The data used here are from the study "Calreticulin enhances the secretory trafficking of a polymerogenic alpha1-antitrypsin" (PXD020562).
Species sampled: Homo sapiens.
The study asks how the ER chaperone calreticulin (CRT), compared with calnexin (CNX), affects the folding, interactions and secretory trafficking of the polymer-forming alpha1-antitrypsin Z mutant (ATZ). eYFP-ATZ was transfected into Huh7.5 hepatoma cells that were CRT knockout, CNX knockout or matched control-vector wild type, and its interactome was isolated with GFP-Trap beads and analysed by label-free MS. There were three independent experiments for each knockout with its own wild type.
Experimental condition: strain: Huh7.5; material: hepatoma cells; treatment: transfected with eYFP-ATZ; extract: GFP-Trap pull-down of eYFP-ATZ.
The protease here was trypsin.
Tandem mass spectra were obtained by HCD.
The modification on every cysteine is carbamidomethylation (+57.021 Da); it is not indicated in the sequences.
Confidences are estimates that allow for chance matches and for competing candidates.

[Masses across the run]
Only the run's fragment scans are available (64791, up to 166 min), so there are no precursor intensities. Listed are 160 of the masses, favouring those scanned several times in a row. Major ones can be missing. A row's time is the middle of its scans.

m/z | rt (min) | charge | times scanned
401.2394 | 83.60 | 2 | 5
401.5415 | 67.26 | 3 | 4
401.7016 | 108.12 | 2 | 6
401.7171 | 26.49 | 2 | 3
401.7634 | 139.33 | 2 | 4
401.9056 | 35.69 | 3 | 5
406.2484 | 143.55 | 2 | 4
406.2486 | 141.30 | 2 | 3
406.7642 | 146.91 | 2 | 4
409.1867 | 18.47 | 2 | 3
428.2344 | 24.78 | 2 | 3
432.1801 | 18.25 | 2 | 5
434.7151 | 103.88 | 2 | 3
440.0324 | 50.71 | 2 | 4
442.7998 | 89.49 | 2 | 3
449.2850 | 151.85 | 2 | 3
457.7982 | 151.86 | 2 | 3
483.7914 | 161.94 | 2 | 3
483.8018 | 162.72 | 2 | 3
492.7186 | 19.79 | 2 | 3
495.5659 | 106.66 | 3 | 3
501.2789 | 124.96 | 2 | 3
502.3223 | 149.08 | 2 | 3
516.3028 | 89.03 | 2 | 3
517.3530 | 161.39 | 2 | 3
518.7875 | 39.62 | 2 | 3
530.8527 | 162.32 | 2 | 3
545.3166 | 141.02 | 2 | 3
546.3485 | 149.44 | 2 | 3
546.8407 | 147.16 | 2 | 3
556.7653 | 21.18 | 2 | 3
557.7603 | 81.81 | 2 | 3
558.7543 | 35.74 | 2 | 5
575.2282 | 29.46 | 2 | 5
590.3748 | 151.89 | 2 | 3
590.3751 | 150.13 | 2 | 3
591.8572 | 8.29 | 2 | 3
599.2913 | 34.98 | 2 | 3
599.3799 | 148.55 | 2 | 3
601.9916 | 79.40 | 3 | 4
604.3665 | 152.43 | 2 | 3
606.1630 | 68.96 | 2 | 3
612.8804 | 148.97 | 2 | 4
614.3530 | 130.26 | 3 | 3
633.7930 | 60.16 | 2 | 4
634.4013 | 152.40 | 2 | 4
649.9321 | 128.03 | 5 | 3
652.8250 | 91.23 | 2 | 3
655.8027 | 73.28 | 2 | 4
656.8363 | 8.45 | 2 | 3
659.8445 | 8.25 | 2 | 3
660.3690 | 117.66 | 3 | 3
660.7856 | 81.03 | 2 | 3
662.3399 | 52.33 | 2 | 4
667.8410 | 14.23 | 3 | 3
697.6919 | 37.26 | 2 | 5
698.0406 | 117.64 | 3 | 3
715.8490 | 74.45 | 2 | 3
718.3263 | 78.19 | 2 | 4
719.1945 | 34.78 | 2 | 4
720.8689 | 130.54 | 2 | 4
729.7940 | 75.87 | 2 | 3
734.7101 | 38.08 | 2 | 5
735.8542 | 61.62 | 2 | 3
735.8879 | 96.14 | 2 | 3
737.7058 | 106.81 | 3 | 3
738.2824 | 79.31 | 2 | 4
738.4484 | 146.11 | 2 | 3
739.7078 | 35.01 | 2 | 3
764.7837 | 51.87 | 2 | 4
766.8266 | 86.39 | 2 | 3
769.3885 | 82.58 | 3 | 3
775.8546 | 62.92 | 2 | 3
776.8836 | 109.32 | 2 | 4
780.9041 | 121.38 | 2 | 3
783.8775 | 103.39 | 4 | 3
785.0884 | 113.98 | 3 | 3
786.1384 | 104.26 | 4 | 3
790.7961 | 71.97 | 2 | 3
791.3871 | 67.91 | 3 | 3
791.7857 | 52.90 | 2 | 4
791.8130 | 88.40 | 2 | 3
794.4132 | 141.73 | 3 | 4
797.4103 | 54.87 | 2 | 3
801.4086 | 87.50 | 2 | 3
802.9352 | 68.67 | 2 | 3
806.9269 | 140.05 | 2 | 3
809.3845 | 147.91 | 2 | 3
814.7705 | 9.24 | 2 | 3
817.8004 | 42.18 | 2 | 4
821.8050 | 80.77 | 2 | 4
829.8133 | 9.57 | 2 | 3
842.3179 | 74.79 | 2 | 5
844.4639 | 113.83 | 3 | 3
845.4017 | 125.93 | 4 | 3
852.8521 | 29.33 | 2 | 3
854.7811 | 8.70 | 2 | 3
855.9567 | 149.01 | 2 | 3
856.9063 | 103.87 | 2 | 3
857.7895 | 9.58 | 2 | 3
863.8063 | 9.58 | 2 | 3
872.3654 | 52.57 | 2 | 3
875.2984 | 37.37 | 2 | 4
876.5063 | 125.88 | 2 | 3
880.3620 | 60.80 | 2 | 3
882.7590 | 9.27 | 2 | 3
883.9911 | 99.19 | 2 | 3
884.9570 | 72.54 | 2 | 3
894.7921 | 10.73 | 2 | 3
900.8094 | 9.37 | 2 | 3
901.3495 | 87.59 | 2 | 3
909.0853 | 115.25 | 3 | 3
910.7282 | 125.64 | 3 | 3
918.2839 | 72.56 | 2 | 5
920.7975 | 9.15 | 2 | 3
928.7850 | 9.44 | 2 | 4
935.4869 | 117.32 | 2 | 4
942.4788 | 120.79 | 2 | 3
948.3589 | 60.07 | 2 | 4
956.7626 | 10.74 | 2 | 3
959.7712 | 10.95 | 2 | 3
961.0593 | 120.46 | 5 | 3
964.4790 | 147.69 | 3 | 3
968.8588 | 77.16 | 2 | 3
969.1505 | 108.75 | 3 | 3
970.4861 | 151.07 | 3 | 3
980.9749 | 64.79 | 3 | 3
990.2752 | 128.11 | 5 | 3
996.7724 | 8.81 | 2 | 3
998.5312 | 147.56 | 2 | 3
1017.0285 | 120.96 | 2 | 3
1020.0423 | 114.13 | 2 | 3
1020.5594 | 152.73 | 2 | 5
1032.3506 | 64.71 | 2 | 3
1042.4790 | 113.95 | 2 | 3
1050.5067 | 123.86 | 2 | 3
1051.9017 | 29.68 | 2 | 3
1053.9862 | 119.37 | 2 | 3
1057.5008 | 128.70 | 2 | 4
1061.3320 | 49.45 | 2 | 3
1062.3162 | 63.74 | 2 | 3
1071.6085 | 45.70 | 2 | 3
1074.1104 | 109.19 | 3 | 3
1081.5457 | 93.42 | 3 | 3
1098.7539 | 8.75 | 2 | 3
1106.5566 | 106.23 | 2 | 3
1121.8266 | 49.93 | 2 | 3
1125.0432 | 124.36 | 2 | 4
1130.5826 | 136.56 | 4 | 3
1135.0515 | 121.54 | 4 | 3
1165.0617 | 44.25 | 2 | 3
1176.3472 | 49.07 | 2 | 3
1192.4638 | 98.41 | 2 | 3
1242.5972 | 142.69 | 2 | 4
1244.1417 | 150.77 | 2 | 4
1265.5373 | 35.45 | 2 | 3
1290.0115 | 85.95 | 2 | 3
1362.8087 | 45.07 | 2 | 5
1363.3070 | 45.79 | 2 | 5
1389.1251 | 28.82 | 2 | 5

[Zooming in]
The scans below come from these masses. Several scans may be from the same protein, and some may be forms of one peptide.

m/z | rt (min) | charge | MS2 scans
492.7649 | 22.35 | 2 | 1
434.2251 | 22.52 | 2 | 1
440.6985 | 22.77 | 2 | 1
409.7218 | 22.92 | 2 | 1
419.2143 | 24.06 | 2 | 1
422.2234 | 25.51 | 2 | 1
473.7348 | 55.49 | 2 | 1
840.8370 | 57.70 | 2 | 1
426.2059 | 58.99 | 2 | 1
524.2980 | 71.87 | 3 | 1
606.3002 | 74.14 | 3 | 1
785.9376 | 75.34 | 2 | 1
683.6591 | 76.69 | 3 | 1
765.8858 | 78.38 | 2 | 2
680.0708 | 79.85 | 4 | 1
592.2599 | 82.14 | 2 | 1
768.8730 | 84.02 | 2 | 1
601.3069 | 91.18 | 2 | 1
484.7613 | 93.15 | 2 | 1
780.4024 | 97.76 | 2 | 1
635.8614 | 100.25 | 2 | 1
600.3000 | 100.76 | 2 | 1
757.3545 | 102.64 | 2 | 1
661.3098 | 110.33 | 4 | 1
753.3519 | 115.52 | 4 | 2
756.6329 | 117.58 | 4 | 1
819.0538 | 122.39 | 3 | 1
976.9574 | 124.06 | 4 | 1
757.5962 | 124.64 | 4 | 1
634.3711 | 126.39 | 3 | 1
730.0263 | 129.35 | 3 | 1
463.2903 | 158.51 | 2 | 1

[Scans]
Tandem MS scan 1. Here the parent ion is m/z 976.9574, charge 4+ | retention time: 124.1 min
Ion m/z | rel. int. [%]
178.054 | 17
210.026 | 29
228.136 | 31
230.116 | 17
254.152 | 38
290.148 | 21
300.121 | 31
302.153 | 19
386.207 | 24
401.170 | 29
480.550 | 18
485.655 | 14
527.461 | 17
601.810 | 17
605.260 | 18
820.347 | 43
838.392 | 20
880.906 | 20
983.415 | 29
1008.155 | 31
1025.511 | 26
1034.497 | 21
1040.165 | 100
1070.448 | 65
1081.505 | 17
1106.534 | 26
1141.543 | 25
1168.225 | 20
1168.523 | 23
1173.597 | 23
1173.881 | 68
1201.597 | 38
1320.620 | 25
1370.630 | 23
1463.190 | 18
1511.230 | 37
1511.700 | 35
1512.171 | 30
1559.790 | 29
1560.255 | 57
Ion assignments:
  254.152 b3-H2O
  290.148 y2
  300.121 int(PSD)
  386.207 b4
  401.170 int(PSDT)
  605.260 y5
  820.347 y7
  983.415 y8
  1008.155 y26+++
  1070.448 y9
  1141.543 y19++
  1173.881 y31+++
  1320.620 y22++
  1463.190 y25++
  1511.700 y26++
  1560.255 y27++
First choice: ASLNPSDTPPSVVNEDFLHDLKETN[Deamidated]ISYSQEADDR
Estimated confidence: possible
Alternative assignments: ASLNPSDTPPSVVN[Deamidated]EDFLHDLKETNISYSQEADDR (unlikely)
Source protein: Alkyldihydroxyacetonephosphate synthase, peroxisomal (AGPS, O00116), if the peptide is right

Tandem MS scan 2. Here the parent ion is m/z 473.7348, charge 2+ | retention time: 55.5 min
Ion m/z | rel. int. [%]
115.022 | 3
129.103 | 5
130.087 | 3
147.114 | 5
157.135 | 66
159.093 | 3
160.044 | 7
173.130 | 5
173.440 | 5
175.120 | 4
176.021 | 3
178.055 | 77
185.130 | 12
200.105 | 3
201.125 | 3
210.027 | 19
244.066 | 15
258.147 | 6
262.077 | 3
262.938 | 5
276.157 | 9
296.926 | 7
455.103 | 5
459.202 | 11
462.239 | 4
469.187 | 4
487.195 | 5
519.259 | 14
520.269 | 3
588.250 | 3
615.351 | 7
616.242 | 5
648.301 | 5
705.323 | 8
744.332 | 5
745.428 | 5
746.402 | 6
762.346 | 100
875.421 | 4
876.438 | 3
Ion assignments:
  129.103 y1-H2O
  130.087 y1-NH3
  147.114 y1
  157.135 a2
  159.093 Imm-W
  185.130 b2
  258.147 y2-H2O
  276.157 y2
  462.239 y3
  519.259 y4
  648.301 y5
  705.323 y6
  744.332 y7-H2O
  762.346 y7
First choice: ALGGEGWEK
Estimated confidence: confident
Alternative assignments: -
Source protein: FAD synthase (FLAD1, Q8NFF5)

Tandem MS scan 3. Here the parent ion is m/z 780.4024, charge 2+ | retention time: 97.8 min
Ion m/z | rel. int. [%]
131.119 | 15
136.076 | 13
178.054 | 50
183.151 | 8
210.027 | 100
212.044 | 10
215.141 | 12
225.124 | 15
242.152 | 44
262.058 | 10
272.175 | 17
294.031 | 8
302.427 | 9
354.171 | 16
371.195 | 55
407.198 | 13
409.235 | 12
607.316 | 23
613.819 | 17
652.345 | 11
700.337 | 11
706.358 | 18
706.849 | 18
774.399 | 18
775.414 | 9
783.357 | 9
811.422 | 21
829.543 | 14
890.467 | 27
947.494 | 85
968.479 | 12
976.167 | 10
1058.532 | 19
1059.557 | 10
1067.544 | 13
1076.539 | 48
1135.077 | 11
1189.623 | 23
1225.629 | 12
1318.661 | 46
Ion assignments:
  225.124 b2-NH3
  242.152 b2
  354.171 b3-NH3
  371.195 b3
  407.198 y3
  607.316 y5
  775.414 y7-H2O
  890.467 y8
  947.494 y9
  1058.532 y10-H2O
  1076.539 y10
  1189.623 y11
  1318.661 y12
First choice: LQEIEGPSVSIMEK
Estimated confidence: confident
Alternative assignments: -
Source protein: Collagen alpha-1(XIV) chain (COL14A1, Q05707)

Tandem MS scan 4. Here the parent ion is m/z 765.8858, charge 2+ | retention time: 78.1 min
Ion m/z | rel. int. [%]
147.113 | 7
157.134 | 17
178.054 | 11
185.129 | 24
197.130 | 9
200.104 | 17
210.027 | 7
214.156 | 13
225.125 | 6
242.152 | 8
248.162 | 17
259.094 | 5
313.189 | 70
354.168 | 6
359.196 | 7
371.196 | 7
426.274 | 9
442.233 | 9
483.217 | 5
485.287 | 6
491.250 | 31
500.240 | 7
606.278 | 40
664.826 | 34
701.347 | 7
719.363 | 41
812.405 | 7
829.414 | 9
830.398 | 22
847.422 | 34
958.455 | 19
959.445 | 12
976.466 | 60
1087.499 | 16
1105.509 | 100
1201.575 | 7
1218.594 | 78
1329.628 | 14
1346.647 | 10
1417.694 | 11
Ion assignments:
  147.113 y1
  157.134 a2
  185.129 b2
  200.104 int(AQ)
  214.156 int(QL-CO)
  242.152 int(QL)
  248.162 y2
  259.094 int(EE)
  313.189 b3
  359.196 y3-H2O
  371.196 int(QLE)
  426.274 b4
  442.233 int(AQLE)
  491.250 y4
  500.240 int(QLEE)
  606.278 y5
  664.826 y11-H2O++
  701.347 y6-H2O
  719.363 y6
  829.414 y7-H2O
  830.398 y7-NH3
  847.422 y7
  958.455 y8-H2O
  959.445 y8-NH3
  976.466 y8
  1087.499 y9-H2O
  1105.509 y9
  1201.575 y10-NH3
  1218.594 y10
  1329.628 y11-NH3
  1346.647 y11
  1417.694 y12
First choice: IAQLEEQLDNETK
Estimated confidence: confident
Alternative assignments: -
Source protein: Myosin-9 (MYH9, P35579)

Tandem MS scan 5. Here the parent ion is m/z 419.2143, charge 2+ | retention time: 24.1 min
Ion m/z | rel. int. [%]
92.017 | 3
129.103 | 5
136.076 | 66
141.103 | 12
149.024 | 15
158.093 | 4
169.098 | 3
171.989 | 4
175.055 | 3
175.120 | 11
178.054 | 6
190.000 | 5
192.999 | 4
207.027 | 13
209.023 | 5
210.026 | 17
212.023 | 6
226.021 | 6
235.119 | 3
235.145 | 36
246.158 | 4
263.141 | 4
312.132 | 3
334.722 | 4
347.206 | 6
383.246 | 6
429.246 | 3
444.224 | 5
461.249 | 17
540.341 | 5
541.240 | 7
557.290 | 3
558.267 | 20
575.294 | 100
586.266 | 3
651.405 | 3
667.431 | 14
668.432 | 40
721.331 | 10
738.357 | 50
Ion assignments:
  136.076 Imm-Y
  158.093 y1-NH3
  175.120 y1
  235.145 a2
  246.158 y2
  263.141 b2
  347.206 y3
  444.224 y4-NH3
  461.249 y4
  558.267 y5-NH3
  575.294 y5
  721.331 y6-NH3
  738.357 y6
First choice: VYNNTAR
Estimated confidence: confident
Alternative assignments: -
Source protein: Ribonucleoside-diphosphate reductase large subunit (RRM1, P23921)

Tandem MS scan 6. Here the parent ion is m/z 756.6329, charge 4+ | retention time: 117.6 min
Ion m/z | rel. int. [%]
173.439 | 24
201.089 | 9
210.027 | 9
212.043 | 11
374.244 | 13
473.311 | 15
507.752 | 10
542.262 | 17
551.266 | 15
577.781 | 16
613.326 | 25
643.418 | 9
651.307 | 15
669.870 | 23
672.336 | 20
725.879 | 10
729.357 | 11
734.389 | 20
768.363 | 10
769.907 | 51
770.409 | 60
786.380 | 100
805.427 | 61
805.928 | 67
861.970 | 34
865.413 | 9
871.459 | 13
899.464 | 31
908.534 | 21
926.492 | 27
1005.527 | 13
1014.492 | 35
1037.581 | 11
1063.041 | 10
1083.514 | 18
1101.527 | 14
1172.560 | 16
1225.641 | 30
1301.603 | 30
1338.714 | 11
Ion assignments:
  201.089 int(EA)
  374.244 y4
  473.311 y5
  507.752 b10++
  542.262 b11-H2O++
  551.266 b11++
  577.781 b12-H2O++
  613.326 y12++
  643.418 y7
  651.307 b13++
  669.870 y13++
  672.336 b6
  725.879 y14-NH3++
  729.357 b7
  734.389 y14++
  768.363 b8-H2O
  769.907 y15++
  770.409 y15++ isotope
  786.380 b8
  805.427 y16++
  805.928 y16++ isotope
  861.970 y17++
  899.464 b9
  908.534 y9
  926.492 y18++
  1005.527 y20++
  1014.492 b10
  1037.581 y10
  1063.041 y21++
  1083.514 b11-H2O
  1101.527 b11
  1172.560 b12
  1225.641 y12
  1301.603 b13
First choice: RLEASDGGLDSAELAAELGMEHQAVVGAVK
Estimated confidence: confident
Alternative assignments: -
Source protein: Phenylalanine--tRNA ligase alpha subunit (FARSA, Q9Y285)

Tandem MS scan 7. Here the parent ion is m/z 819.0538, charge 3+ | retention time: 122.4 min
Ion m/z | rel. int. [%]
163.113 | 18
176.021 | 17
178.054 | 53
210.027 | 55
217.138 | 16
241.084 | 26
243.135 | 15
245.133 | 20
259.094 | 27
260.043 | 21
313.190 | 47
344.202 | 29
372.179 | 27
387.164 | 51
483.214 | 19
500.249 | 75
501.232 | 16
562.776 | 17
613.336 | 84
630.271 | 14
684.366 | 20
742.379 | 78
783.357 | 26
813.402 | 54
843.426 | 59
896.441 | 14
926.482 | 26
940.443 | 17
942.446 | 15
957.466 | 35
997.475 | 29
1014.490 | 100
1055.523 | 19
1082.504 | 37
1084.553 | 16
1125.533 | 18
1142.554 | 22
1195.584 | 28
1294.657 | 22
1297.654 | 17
Ion assignments:
  241.084 int(EE-H2O)
  243.135 int(LE)
  259.094 int(EE)
  313.190 b3
  372.179 int(LEE)
  387.164 y3
  483.214 y4-NH3
  500.249 y4
  562.776 y10-H2O++
  613.336 y5
  684.366 b6
  742.379 y6
  813.402 b7
  843.426 y7
  926.482 b8
  940.443 y8-NH3
  957.466 y8
  997.475 y9-NH3
  1014.490 y9
  1055.523 b9
  1125.533 y10-NH3
  1142.554 y10
First choice: IAQLEEELEEEQGNTELIN[Ammonia-loss]DR
Estimated confidence: likely
Alternative assignments: -
Source protein: Myosin-9 (MYH9, P35579), if the peptide is right

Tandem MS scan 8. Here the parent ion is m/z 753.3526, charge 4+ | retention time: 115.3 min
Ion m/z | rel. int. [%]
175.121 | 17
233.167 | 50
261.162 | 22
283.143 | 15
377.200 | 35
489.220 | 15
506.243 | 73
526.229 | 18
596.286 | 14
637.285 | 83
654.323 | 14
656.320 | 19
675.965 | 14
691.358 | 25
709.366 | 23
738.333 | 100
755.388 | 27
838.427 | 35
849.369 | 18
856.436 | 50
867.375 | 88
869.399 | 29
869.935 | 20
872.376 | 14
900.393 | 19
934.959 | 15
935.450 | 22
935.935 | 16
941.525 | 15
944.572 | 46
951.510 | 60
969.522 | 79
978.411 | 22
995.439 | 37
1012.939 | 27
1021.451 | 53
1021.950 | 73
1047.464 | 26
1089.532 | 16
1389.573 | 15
Ion assignments:
  175.121 y1
  233.167 a2
  261.162 b2
  283.143 int(PGQ)
  377.200 y3
  489.220 y4-NH3
  506.243 y4
  526.229 int(PGQQD)
  637.285 y5
  654.323 int(PGQQDK)
  656.320 b6
  738.333 y6
  755.388 b7
  838.427 b8-H2O
  849.369 y7-H2O
  856.436 b8
  867.375 y7
  934.959 b17++
  941.525 a9
  951.510 b9-H2O
  969.522 b9
  978.411 y8-NH3
  995.439 y8
  1012.939 y17-NH3++
  1021.451 y17++
  1021.950 y17++ isotope
First choice: FLSNGHVTIPGQQDKDMFQETMEAMR
Estimated confidence: confident
Alternative assignments: -
Source protein: Myosin-9 (MYH9, P35579)

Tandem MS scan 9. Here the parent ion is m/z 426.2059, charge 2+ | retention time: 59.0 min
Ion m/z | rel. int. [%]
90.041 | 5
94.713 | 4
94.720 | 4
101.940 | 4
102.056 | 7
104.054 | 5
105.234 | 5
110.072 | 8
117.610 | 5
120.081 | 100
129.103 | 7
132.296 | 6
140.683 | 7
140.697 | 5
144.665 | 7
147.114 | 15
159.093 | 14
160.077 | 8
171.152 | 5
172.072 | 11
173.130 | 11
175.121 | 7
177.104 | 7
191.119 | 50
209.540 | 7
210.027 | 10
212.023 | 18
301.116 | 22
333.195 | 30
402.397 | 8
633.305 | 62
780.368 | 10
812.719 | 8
Ion assignments:
  102.056 Imm-E
  120.081 Imm-F
  129.103 y1-H2O
  147.114 y1
  159.093 Imm-W
  172.072 int(GN)
  191.119 a2
  301.116 int(GNE)
  333.195 y2
  633.305 y5
  780.368 y6
First choice: AFGNEWK
Estimated confidence: probable
Alternative assignments: -
Source protein: Tubulin-specific chaperone E (TBCE, Q15813)

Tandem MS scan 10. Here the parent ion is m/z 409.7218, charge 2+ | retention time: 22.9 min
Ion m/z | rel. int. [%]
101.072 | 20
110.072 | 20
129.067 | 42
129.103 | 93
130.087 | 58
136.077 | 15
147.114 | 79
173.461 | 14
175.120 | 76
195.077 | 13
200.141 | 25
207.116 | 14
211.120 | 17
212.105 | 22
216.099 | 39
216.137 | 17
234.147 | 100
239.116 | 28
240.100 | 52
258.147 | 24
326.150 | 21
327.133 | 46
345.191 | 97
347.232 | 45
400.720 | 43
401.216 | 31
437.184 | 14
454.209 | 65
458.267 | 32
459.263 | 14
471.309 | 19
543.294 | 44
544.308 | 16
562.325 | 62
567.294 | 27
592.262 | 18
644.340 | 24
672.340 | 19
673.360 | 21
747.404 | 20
Ion assignments:
  101.072 a1
  129.103 y1-H2O
  130.087 y1-NH3
  147.114 y1
  216.099 int(QS)
  216.137 y2-H2O
  234.147 y2
  239.116 b2-H2O
  240.100 b2-NH3
  326.150 b3-H2O
  327.133 b3-NH3
  347.232 y3
  400.720 precursor-H2O++
  401.216 precursor-NH3++
  454.209 b4-H2O
  458.267 y4-NH3
  544.308 y5-H2O
  562.325 y5
  567.294 b5-H2O
  644.340 a6
  672.340 b6
  673.360 y6-NH3
First choice: QQSQLSK
Estimated confidence: confident
Alternative assignments: -
Source protein: Tubulin-specific chaperone E (TBCE, Q15813)

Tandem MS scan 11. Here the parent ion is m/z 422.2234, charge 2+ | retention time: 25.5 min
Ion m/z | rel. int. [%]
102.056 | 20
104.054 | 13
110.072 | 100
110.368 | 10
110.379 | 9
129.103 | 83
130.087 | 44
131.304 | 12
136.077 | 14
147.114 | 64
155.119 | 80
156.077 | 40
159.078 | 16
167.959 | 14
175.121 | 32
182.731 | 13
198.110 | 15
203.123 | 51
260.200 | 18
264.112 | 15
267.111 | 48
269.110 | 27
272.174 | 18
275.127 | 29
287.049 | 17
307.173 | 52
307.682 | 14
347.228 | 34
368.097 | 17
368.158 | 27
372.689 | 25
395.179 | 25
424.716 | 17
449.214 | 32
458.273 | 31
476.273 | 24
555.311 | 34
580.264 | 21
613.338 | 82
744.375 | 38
Ion assignments:
  102.056 Imm-E
  104.054 Imm-M
  110.072 Imm-H
  129.103 y1-H2O
  130.087 y1-NH3
  147.114 y1
  203.123 a2
  267.111 int(HE)
  269.110 int(MH)
  307.173 y5++
  347.228 y3
  368.158 int(HET)
  372.689 y6++
  476.273 y4
  580.264 b5-H2O
  613.338 y5
  744.375 y6
First choice: VMHETVK
Estimated confidence: confident
Alternative assignments: -
Source protein: Hexokinase-2 (HK2, P52789)

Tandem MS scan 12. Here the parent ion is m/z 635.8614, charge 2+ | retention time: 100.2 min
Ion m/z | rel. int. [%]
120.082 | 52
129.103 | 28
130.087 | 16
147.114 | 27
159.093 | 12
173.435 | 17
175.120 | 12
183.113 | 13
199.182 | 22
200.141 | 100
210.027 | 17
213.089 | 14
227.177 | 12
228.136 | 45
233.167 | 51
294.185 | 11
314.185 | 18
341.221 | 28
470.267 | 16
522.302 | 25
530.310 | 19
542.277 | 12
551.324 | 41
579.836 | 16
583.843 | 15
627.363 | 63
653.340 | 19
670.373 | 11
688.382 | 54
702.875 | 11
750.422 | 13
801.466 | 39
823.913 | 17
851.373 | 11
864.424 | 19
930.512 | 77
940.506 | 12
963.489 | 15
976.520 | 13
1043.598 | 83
Ion assignments:
  120.082 Imm-F
  129.103 y1-H2O
  130.087 y1-NH3
  147.114 y1
  199.182 int(LL-CO)
  200.141 a2
  227.177 int(LL)
  228.136 b2
  294.185 y2
  341.221 b3
  470.267 b4
  522.302 y9++
  551.324 y5
  670.373 y6-H2O
  688.382 y6
  801.466 y7
  930.512 y8
  1043.598 y9
First choice: NLLEIHGSLFK
Estimated confidence: confident
Alternative assignments: -
Source protein: NAD-dependent protein deacylase sirtuin-5, mitochondrial (SIRT5, Q9NXA8)

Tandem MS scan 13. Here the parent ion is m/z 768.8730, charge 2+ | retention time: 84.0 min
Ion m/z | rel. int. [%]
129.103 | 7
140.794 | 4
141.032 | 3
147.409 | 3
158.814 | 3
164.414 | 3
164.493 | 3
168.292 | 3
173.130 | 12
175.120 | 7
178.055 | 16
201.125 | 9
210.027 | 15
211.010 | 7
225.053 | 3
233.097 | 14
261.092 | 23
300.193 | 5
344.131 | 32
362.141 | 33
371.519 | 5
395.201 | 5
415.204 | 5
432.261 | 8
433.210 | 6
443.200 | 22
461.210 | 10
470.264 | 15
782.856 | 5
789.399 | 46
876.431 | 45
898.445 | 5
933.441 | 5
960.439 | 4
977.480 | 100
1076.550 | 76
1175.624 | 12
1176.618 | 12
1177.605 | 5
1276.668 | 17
Ion assignments:
  173.130 int(TV-CO)
  175.120 y1
  201.125 int(TV)
  233.097 a2
  261.092 b2
  300.193 int(TVV)
  344.131 b3-H2O
  362.141 b3
  395.201 y7++
  432.261 y4
  443.200 b4-H2O
  461.210 b4
  789.399 y7
  876.431 y8
  977.480 y9
  1076.550 y10
  1175.624 y11
  1176.618 y11 isotope
  1276.668 y12
First choice: METVVTSPMEGTVR
Estimated confidence: confident
Alternative assignments: -
Source protein: Pyruvate carboxylase, mitochondrial (PC, P11498)

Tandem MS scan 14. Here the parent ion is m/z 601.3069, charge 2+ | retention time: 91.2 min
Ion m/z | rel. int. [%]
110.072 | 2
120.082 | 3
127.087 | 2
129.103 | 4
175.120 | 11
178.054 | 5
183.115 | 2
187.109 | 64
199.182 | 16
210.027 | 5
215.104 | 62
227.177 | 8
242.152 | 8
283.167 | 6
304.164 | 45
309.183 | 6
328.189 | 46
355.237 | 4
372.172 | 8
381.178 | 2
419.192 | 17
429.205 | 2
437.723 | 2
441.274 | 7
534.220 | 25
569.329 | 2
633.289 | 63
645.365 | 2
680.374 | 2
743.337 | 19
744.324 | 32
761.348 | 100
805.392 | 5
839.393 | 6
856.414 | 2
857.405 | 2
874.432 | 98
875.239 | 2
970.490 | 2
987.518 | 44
Ion assignments:
  175.120 y1
  187.109 a2
  199.182 int(LL-CO)
  215.104 b2
  227.177 int(LL)
  242.152 int(LQ)
  304.164 y2
  328.189 b3
  355.237 int(LLQ)
  372.172 y6-H2O++
  381.178 y6++
  419.192 y3
  429.205 y7-NH3++
  437.723 y7++
  441.274 b4
  534.220 y4
  569.329 b5
  633.289 y5
  743.337 y6-H2O
  744.324 y6-NH3
  761.348 y6
  857.405 y7-NH3
  874.432 y7
  970.490 y8-NH3
  987.518 y8
First choice: DVLLQVDDER
Estimated confidence: confident
Alternative assignments: -
Source protein: Myosin-9 (MYH9, P35579)

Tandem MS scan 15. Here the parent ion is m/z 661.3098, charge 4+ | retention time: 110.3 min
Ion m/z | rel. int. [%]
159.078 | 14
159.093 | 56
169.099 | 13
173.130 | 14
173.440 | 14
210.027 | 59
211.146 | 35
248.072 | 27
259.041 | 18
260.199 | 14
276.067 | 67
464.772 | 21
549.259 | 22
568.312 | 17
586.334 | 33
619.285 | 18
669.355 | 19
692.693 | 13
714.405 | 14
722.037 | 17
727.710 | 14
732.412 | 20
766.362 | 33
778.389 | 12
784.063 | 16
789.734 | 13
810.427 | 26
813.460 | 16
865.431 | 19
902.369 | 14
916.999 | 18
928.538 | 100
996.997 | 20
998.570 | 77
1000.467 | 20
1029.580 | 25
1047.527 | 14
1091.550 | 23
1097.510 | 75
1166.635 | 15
Ion assignments:
  159.093 Imm-W
  248.072 a2
  260.199 y2
  276.067 b2
  464.772 y8++
  727.710 y19+++
  732.412 y6
  789.734 y20+++
  916.999 y16++
  928.538 y8
  996.997 y17++
  1029.580 y9
  1047.527 y18++
  1166.635 y10
First choice: DCWSTCTLSHDIHTPVNMQVLK
Estimated confidence: probable
Alternative assignments: -
Source protein: Zinc finger CCCH-type antiviral protein 1-like (ZC3HAV1L, Q96H79)

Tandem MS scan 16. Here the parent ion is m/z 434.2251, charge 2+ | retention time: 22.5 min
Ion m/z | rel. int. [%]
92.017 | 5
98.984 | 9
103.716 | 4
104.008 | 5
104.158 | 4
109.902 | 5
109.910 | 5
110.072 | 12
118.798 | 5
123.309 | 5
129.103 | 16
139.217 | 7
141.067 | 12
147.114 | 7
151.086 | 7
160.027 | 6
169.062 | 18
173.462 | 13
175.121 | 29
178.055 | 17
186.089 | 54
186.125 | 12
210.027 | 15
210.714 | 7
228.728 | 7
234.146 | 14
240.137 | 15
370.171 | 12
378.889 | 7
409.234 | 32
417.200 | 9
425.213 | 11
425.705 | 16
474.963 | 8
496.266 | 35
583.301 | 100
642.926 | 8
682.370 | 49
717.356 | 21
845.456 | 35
Ion assignments:
  110.072 Imm-H
  169.062 b2-NH3
  175.121 y1
  186.089 b2
  409.234 y3
  496.266 y4
  583.301 y5
  682.370 y6
First choice: ANVSSPHR
Estimated confidence: confident
Alternative assignments: -
Source protein: Proteasome inhibitor PI31 subunit (PSMF1, Q92530)

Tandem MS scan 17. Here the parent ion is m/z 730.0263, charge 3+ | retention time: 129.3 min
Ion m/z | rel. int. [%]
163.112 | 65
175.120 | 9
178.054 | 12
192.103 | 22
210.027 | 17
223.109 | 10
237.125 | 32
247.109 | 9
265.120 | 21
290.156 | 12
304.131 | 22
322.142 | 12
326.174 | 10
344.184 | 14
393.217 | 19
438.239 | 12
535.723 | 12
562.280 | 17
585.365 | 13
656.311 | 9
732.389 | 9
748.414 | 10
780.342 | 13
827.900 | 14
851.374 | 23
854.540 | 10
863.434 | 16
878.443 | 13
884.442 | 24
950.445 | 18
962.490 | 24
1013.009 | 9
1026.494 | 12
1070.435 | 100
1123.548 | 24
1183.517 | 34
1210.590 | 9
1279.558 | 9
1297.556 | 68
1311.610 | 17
Ion assignments:
  237.125 a2
  247.109 b2-H2O
  265.120 b2
  304.131 b3-H2O
  322.142 b3
  326.174 int(LTE-H2O)
  344.184 int(LTE)
  438.239 y4
  535.723 y9++
  656.311 y11++
  827.900 y14++
  884.442 y15++
  962.490 y17++
  1013.009 y18++
  1070.435 y9
  1183.517 y10
  1311.610 y11
First choice: YTGVLTELKLPCEMDFSGK
Estimated confidence: confident
Alternative assignments: -
Source protein: Glycine dehydrogenase (decarboxylating), mitochondrial (GLDC, P23378)

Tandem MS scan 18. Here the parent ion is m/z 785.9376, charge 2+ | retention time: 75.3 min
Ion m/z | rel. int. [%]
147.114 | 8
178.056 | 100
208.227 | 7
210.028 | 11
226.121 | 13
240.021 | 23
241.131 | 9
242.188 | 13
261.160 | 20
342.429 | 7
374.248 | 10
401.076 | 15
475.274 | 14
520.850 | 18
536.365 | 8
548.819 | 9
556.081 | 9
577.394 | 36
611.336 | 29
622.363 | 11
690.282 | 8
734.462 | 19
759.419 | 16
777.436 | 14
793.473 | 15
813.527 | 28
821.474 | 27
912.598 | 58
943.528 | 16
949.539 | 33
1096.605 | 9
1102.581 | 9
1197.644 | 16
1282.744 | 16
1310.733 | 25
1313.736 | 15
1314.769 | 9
Ion assignments:
  147.114 y1
  241.131 b2-NH3
  261.160 y2
  374.248 y3
  475.274 b9++
  611.336 b6
  622.363 y5
  777.436 precursor-NH3++
  793.473 a8
  821.474 b8
  943.528 y8-NH3
  949.539 b9
  1096.605 b10
  1197.644 b11
  1282.744 a12
  1310.733 b12
  1313.736 y12
First choice: TRPAANPIQFTLNK
Estimated confidence: confident
Alternative assignments: -
Source protein: Ribonucleoside-diphosphate reductase large subunit (RRM1, P23921)

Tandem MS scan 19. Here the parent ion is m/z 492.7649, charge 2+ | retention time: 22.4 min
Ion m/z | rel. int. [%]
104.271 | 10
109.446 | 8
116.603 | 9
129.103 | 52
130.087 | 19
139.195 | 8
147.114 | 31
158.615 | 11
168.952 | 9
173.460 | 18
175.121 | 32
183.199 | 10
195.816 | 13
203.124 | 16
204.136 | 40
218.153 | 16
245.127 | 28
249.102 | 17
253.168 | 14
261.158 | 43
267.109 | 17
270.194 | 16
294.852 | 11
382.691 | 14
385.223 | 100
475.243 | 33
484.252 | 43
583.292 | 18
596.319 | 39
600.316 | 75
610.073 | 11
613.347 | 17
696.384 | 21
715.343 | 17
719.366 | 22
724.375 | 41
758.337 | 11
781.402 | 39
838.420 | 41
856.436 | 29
Ion assignments:
  129.103 y1-H2O
  130.087 y1-NH3
  147.114 y1
  204.136 y2
  253.168 b2-NH3
  261.158 y3
  270.194 b2
  382.691 b7-NH3++
  385.223 b3
  484.252 precursor-NH3++
  583.292 y6-NH3
  596.319 b5
  600.316 y6
  696.384 a6
  715.343 y7
  724.375 b6
  781.402 b7
  838.420 b8
First choice: IRDPNQGGK
Estimated confidence: confident
Alternative assignments: -
Source protein: Eukaryotic translation initiation factor 4 gamma 1 (EIF4G1, Q04637) (or a close relative)

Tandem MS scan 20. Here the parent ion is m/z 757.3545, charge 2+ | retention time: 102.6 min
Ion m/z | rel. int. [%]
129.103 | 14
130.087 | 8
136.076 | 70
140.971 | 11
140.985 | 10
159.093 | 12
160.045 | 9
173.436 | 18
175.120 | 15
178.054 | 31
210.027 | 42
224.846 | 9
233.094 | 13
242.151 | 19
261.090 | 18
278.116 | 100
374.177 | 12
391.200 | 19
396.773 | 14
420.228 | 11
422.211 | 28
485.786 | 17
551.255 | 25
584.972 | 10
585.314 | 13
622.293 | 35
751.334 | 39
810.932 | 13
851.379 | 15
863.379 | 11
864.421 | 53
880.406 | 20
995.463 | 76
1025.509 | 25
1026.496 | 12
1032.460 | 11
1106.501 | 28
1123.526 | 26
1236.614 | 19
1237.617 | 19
Ion assignments:
  129.103 y1-H2O
  130.087 y1-NH3
  136.076 Imm-Y
  242.151 int(LQ)
  261.090 b2-NH3
  278.116 b2
  374.177 b3-NH3
  391.200 b3
  422.211 y4
  551.255 y5
  622.293 y6
  751.334 y7
  864.421 y8
  995.463 y9
  1106.501 y10-NH3
  1123.526 y10
  1236.614 y11
  1237.617 y11 isotope
First choice: YNLQMLEAEGSMK
Estimated confidence: confident
Alternative assignments: -
Source protein: FAD synthase (FLAD1, Q8NFF5)

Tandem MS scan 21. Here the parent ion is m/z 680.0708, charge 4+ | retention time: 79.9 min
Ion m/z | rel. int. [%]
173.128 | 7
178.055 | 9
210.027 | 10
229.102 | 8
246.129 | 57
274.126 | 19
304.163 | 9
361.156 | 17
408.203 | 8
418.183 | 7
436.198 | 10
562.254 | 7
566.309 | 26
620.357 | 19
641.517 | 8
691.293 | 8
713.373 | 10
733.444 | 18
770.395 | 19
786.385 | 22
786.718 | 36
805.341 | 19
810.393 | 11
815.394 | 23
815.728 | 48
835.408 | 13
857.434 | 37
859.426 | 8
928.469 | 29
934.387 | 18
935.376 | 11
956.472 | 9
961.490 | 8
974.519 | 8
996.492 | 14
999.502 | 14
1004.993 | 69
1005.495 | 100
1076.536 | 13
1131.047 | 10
Ion assignments:
  246.129 a2
  274.126 b2
  304.163 y2
  361.156 b3
  562.254 y4
  691.293 y5
  786.385 y20+++
  786.718 y20+++ isotope
  805.341 y6
  815.394 y21+++
  815.728 y21+++ isotope
  934.387 y7
  956.472 y15++
  996.492 y16-NH3++
  1004.993 y16++
  1005.495 b18-NH3++
First choice: CLSPGGHPTYRPAYLLENEEEER
Estimated confidence: probable
Alternative assignments: -
Source protein: FAD synthase (FLAD1, Q8NFF5)

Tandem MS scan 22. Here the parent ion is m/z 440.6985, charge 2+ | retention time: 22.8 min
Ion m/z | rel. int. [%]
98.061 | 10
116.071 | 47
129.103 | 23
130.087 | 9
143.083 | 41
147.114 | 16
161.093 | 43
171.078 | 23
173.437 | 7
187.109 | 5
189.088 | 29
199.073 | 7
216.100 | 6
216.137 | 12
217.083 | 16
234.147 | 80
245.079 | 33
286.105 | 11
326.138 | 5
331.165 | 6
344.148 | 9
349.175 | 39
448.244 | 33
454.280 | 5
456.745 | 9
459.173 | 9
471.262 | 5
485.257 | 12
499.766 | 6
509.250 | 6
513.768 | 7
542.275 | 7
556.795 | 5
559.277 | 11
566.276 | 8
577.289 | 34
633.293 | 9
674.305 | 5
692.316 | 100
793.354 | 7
Ion assignments:
  129.103 y1-H2O
  130.087 y1-NH3
  147.114 y1
  161.093 a2
  171.078 b2-H2O
  189.088 b2
  199.073 int(TD-H2O)
  216.137 y2-H2O
  217.083 int(TD)
  234.147 y2
  245.079 int(DE)
  286.105 b3-H2O
  326.138 int(DEV-H2O)
  331.165 y3-H2O
  344.148 int(DEV)
  349.175 y3
  448.244 y4
  459.173 int(DEVD)
  559.277 y5-H2O
  577.289 y5
  674.305 y6-H2O
  692.316 y6
First choice: STDEVDSK
Estimated confidence: confident
Alternative assignments: -
Source protein: Spectrin beta chain, non-erythrocytic 1 (SPTBN1, Q01082)

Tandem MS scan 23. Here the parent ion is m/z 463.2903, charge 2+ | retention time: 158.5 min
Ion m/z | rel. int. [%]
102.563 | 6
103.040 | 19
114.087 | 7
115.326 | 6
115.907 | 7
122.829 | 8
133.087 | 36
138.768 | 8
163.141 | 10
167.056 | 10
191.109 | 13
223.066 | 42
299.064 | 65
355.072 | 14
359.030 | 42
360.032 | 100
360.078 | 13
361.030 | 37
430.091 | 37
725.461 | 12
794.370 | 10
Ion assignments: nothing assigned
First choice: unassigned

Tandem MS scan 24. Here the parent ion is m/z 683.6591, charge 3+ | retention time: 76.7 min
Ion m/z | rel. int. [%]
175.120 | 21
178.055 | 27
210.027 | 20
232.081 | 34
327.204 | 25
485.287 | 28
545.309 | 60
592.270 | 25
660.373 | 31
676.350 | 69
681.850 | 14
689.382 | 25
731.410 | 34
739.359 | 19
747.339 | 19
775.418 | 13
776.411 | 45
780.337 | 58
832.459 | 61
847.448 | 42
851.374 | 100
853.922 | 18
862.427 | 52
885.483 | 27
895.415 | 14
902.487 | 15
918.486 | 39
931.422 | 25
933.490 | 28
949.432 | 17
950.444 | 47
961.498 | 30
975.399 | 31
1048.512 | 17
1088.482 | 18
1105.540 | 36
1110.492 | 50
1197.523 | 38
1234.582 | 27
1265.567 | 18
Ion assignments: nothing assigned
First choice: no confident match

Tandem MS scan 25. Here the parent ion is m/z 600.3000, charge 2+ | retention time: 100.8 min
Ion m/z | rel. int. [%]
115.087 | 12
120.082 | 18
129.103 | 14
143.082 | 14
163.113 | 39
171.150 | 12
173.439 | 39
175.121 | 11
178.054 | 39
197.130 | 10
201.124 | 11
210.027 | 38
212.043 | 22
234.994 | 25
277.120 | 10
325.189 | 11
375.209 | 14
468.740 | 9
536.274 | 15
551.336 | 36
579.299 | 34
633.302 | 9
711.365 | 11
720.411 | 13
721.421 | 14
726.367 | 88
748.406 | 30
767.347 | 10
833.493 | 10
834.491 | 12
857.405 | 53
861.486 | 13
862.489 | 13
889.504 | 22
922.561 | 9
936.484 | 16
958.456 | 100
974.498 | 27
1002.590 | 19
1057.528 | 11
Ion assignments:
  115.087 a2
  120.082 Imm-F
  143.082 b2
  175.121 y1
  325.189 b4-H2O
  579.299 y5
  726.367 y6
  857.405 y7
  958.456 y8
  1057.528 y9
First choice: AAVTMFSSVMR
Estimated confidence: confident
Alternative assignments: -
Source protein: 17-beta-hydroxysteroid dehydrogenase type 2 (HSD17B2, P37059)

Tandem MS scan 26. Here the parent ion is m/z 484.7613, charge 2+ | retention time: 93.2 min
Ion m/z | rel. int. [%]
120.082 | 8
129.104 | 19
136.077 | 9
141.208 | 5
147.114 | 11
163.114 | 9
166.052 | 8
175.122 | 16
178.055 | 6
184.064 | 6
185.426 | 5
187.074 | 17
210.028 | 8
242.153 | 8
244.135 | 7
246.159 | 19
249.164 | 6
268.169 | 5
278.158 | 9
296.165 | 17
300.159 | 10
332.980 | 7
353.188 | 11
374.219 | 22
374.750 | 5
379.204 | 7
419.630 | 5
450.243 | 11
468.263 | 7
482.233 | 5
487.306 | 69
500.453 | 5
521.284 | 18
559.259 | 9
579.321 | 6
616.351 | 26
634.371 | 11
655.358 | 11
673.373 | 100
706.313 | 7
Ion assignments:
  166.052 b2-NH3
  175.122 y1
  187.074 int(GE)
  242.153 int(LQ)
  246.159 y2
  268.169 a3
  278.158 b3-H2O
  296.165 b3
  300.159 int(LGE)
  353.188 b4
  374.219 y3
  482.233 b5
  487.306 y4
  616.351 y5
  655.358 y6-H2O
  673.373 y6
First choice: [Gln->pyro-Glu]-QALGELQAR
Estimated confidence: confident
Alternative assignments: -
Source protein: FAD synthase (FLAD1, Q8NFF5)

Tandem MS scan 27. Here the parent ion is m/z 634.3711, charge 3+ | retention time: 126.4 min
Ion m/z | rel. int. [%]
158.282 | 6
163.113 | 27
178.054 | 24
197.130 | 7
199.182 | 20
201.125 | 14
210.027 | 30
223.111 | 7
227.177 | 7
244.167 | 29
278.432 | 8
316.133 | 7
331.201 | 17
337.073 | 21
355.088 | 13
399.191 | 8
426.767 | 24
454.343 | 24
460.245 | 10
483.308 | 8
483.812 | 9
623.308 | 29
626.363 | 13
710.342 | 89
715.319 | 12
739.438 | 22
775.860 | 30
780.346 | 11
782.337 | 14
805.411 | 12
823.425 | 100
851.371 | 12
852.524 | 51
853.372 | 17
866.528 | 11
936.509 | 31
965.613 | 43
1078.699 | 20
Ion assignments:
  197.130 int(VP)
  199.182 a2
  201.125 int(LS)
  227.177 b2
  244.167 y2
  331.201 y3
  399.191 int(PVSD)
  426.767 b8++
  454.343 b4
  460.245 y4
  483.308 b9++
  483.812 b9++ isotope
  623.308 y5
  710.342 y6
  805.411 y7-H2O
  823.425 y7
  852.524 b8
  936.509 y8
  965.613 b9
  1078.699 b10
First choice: LLKVPVSDLLLSYESPK
Estimated confidence: confident
Alternative assignments: -
Source protein: Tubulin-specific chaperone E (TBCE, Q15813)

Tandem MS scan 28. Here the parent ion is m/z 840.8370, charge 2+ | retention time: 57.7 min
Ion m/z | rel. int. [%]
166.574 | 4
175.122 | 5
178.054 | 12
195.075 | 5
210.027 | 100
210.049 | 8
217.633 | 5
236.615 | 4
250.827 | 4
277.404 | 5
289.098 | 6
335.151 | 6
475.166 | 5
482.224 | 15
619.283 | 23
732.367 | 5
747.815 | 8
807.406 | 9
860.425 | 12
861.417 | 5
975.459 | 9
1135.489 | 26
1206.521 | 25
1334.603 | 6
Ion assignments:
  175.122 y1
  289.098 int(CQ)
  335.151 y2
  475.166 b4
  482.224 y3
  619.283 y4
  732.367 y5
  747.815 y11++
  860.425 y6
  975.459 y7
  1135.489 y8
  1206.521 y9
  1334.603 y10
First choice: GECQACDQLHFCR
Estimated confidence: confident
Alternative assignments: -
Source protein: Zinc finger CCCH-type antiviral protein 1-like (ZC3HAV1L, Q96H79)

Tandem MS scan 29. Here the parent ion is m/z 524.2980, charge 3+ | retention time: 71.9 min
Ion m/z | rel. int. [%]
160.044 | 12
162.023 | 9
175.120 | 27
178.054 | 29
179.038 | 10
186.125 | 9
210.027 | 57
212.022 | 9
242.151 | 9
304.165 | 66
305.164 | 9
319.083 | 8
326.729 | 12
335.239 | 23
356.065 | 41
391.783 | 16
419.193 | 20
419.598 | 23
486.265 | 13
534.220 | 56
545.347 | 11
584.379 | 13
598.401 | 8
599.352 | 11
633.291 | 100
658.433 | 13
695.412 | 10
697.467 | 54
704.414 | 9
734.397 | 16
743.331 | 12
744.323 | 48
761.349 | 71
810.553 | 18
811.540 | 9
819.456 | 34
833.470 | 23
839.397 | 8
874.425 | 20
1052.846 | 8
Compared with scan 14, this peptide measures about 369.27 Da heavier. The peaks in common include that scan's y1, y2, y3, y4, y5, y6 and y7. Shifted by that mass: scan 14's b2 to 584.379 (b5 here), b3 to 697.467 (b6 here), b4 to 810.553 (b7 here).
Ion assignments:
  175.120 y1
  242.151 int(LQ)
  304.165 y2
  419.193 y3
  534.220 y4
  584.379 b5
  633.291 y5
  697.467 b6
  743.331 y6-H2O
  744.323 y6-NH3
  761.349 y6
  810.553 b7
  874.425 y7
First choice: KLKDVLLQVDDER
Estimated confidence: confident
Alternative assignments: -
Source protein: Myosin-9 (MYH9, P35579)

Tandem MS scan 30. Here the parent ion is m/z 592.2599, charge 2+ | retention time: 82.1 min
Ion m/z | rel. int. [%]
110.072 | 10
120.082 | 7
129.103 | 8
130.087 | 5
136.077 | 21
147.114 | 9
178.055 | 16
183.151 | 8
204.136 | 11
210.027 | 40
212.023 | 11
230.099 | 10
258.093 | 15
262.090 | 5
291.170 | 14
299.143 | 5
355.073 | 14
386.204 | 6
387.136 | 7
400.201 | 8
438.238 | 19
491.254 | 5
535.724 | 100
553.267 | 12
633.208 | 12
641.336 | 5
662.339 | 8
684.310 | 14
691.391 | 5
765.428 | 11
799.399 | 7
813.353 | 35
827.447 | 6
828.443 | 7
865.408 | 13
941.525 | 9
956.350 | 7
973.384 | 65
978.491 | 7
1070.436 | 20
Relative to scan 17, this peptide measures about 1004.55 Da lighter. Recurring here: that scan's y4, y9 and y9++.
Ion assignments:
  120.082 Imm-F
  129.103 y1-H2O
  130.087 y1-NH3
  147.114 y1
  183.151 a2
  204.136 y2
  230.099 int(PC-CO)
  258.093 int(PC)
  291.170 y3
  387.136 int(PCE)
  438.238 y4
  535.724 y9++
  553.267 y5
  633.208 int(PCEMD)
  684.310 y6
  813.353 y7
  956.350 y8-NH3
  973.384 y8
  1070.436 y9
First choice: LPCEMDFSGK
Estimated confidence: confident
Alternative assignments: -
Source protein: Glycine dehydrogenase (decarboxylating), mitochondrial (GLDC, P23378)

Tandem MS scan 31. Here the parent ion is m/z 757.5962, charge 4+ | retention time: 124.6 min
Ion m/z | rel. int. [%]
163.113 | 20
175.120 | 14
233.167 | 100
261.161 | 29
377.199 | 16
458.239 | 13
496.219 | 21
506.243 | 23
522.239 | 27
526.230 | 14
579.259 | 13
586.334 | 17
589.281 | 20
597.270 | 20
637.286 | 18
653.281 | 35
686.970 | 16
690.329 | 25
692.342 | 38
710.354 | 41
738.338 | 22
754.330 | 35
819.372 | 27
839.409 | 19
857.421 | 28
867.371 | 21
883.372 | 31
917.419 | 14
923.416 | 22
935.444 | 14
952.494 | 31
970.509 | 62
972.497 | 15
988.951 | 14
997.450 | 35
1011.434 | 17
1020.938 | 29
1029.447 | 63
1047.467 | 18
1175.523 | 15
Against scan 8, this peptide measures about 16.97 Da heavier. The peaks in common include that scan's b2, y1, y3 and y4.
Ion assignments:
  175.120 y1
  233.167 a2
  261.161 b2
  377.199 y3
  506.243 y4
  522.239 int(KDMF)
  526.230 int(PGQQD)
  589.281 y5-CH4SO
  653.281 y5
  690.329 y6-CH4SO
  754.330 y6
  819.372 y7-CH4SO
  839.409 b8-H2O
  857.421 b8
  883.372 y7
  935.444 b17++
  952.494 b9-H2O
  970.509 b9
  997.450 y17-CH4SO++
  1011.434 y8
  1020.938 y17-NH3++
  1029.447 y17++
First choice: FLSN[Deamidated]GHVTIPGQQDKDMFQETM[Oxidation]EAMR
Estimated confidence: likely
Alternative assignments: FLSN[Deamidated]GHVTIPGQQDKDMFQETMEAM[Oxidation]R (unlikely)
Source protein: Myosin-9 (MYH9, P35579), if the peptide is right

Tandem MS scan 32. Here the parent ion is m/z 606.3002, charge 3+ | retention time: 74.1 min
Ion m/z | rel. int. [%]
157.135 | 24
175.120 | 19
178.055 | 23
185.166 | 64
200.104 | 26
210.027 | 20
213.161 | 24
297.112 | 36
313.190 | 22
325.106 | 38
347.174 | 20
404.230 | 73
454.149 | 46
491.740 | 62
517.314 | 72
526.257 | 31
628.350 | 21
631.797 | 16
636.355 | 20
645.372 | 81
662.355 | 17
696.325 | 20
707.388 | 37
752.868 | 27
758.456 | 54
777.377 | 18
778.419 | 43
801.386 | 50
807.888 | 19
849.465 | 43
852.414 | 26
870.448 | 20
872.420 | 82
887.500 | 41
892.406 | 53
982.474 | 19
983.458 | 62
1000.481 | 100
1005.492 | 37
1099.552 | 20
Against scan 4, the neutral mass is about 286.12 Da heavier. Recurring here: that scan's b3. Moved by the same mass: that scan's y4 to 777.377 (y6 here), y5 to 892.406 (y7 here), y6 to 1005.492 (y8 here).
Ion assignments:
  157.135 a2
  175.120 y1
  313.190 b3
  631.797 y10++
  662.355 y5
  696.325 y11++
  752.868 y12++
  777.377 y6
  807.888 y13-H2O++
  852.414 y14++
  892.406 y7
  1005.492 y8
First choice: IAQLEEQLDN[Deamidated]ETKER
Estimated confidence: confident
Alternative assignments: -
Source protein: Myosin-9 (MYH9, P35579)

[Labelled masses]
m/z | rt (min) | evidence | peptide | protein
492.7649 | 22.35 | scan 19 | IRDPNQGGK | EIF4G1 (or a close relative)
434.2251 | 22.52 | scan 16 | ANVSSPHR | PSMF1
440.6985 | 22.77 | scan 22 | STDEVDSK | SPTBN1
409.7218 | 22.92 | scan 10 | QQSQLSK | TBCE
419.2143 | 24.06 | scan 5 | VYNNTAR | RRM1
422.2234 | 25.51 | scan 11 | VMHETVK | HK2
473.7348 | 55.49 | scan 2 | ALGGEGWEK | FLAD1
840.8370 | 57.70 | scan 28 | GECQACDQLHFCR | ZC3HAV1L
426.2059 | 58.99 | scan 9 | AFGNEWK | TBCE
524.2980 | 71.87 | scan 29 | KLKDVLLQVDDER | MYH9
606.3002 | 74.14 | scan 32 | IAQLEEQLDN[Deamidated]ETKER | MYH9
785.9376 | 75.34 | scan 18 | TRPAANPIQFTLNK | RRM1
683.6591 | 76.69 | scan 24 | no label | -
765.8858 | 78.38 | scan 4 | IAQLEEQLDNETK | MYH9
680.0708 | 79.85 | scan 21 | CLSPGGHPTYRPAYLLENEEEER | FLAD1
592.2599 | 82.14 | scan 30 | LPCEMDFSGK | GLDC
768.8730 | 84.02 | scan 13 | METVVTSPMEGTVR | PC
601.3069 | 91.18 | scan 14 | DVLLQVDDER | MYH9
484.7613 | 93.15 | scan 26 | [Gln->pyro-Glu]-QALGELQAR | FLAD1
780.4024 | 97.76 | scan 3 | LQEIEGPSVSIMEK | COL14A1
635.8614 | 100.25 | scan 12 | NLLEIHGSLFK | SIRT5
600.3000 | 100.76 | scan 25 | AAVTMFSSVMR | HSD17B2
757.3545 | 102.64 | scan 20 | YNLQMLEAEGSMK | FLAD1
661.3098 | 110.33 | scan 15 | DCWSTCTLSHDIHTPVNMQVLK | ZC3HAV1L
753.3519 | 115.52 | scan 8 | FLSNGHVTIPGQQDKDMFQETMEAMR | MYH9
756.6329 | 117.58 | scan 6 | RLEASDGGLDSAELAAELGMEHQAVVGAVK | FARSA
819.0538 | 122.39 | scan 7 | IAQLEEELEEEQGNTELIN[Ammonia-loss]DR (uncertain) | MYH9, if the peptide is right
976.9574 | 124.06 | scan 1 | ASLNPSDTPPSVVNEDFLHDLKETN[Deamidated]ISYSQEADDR (uncertain) | AGPS, if the peptide is right
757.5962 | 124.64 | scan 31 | FLSN[Deamidated]GHVTIPGQQDKDMFQETM[Oxidation]EAMR (uncertain) | MYH9, if the peptide is right
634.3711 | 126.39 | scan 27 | LLKVPVSDLLLSYESPK | TBCE
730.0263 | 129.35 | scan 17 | YTGVLTELKLPCEMDFSGK | GLDC
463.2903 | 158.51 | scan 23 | no label | -

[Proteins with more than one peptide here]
- Scans 2, 20, 21 and 26: 4 peptides of FAD synthase (FLAD1, Q8NFF5). These scans cover residues 211-219, 456-477 and 561-583 of its 587 residues.
- Scans 4, 8, 14, 29 and 32: 5 peptides of Myosin-9 (MYH9, P35579). These scans cover residues 302-327, 1816-1830 and 1843-1855 of its 1960 residues. Scans 7 and 31 may belong here too.
- Scans 5 and 18: 2 peptides of Ribonucleoside-diphosphate reductase large subunit (RRM1, P23921). These scans cover residues 278-284 and 741-754 of its 792 residues.
- Scans 9, 10 and 27: 3 peptides of Tubulin-specific chaperone E (TBCE, Q15813). These scans cover residues 122-128, 388-394 and 481-497 of its 527 residues.
- Scans 15 and 28: 2 peptides of Zinc finger CCCH-type antiviral protein 1-like (ZC3HAV1L, Q96H79). These scans cover residues 97-109 and 120-141 of its 300 residues.
- Scans 17 and 30: 2 peptides of Glycine dehydrogenase (decarboxylating), mitochondrial (GLDC, P23378). These scans cover residues 239-257 of its 1020 residues.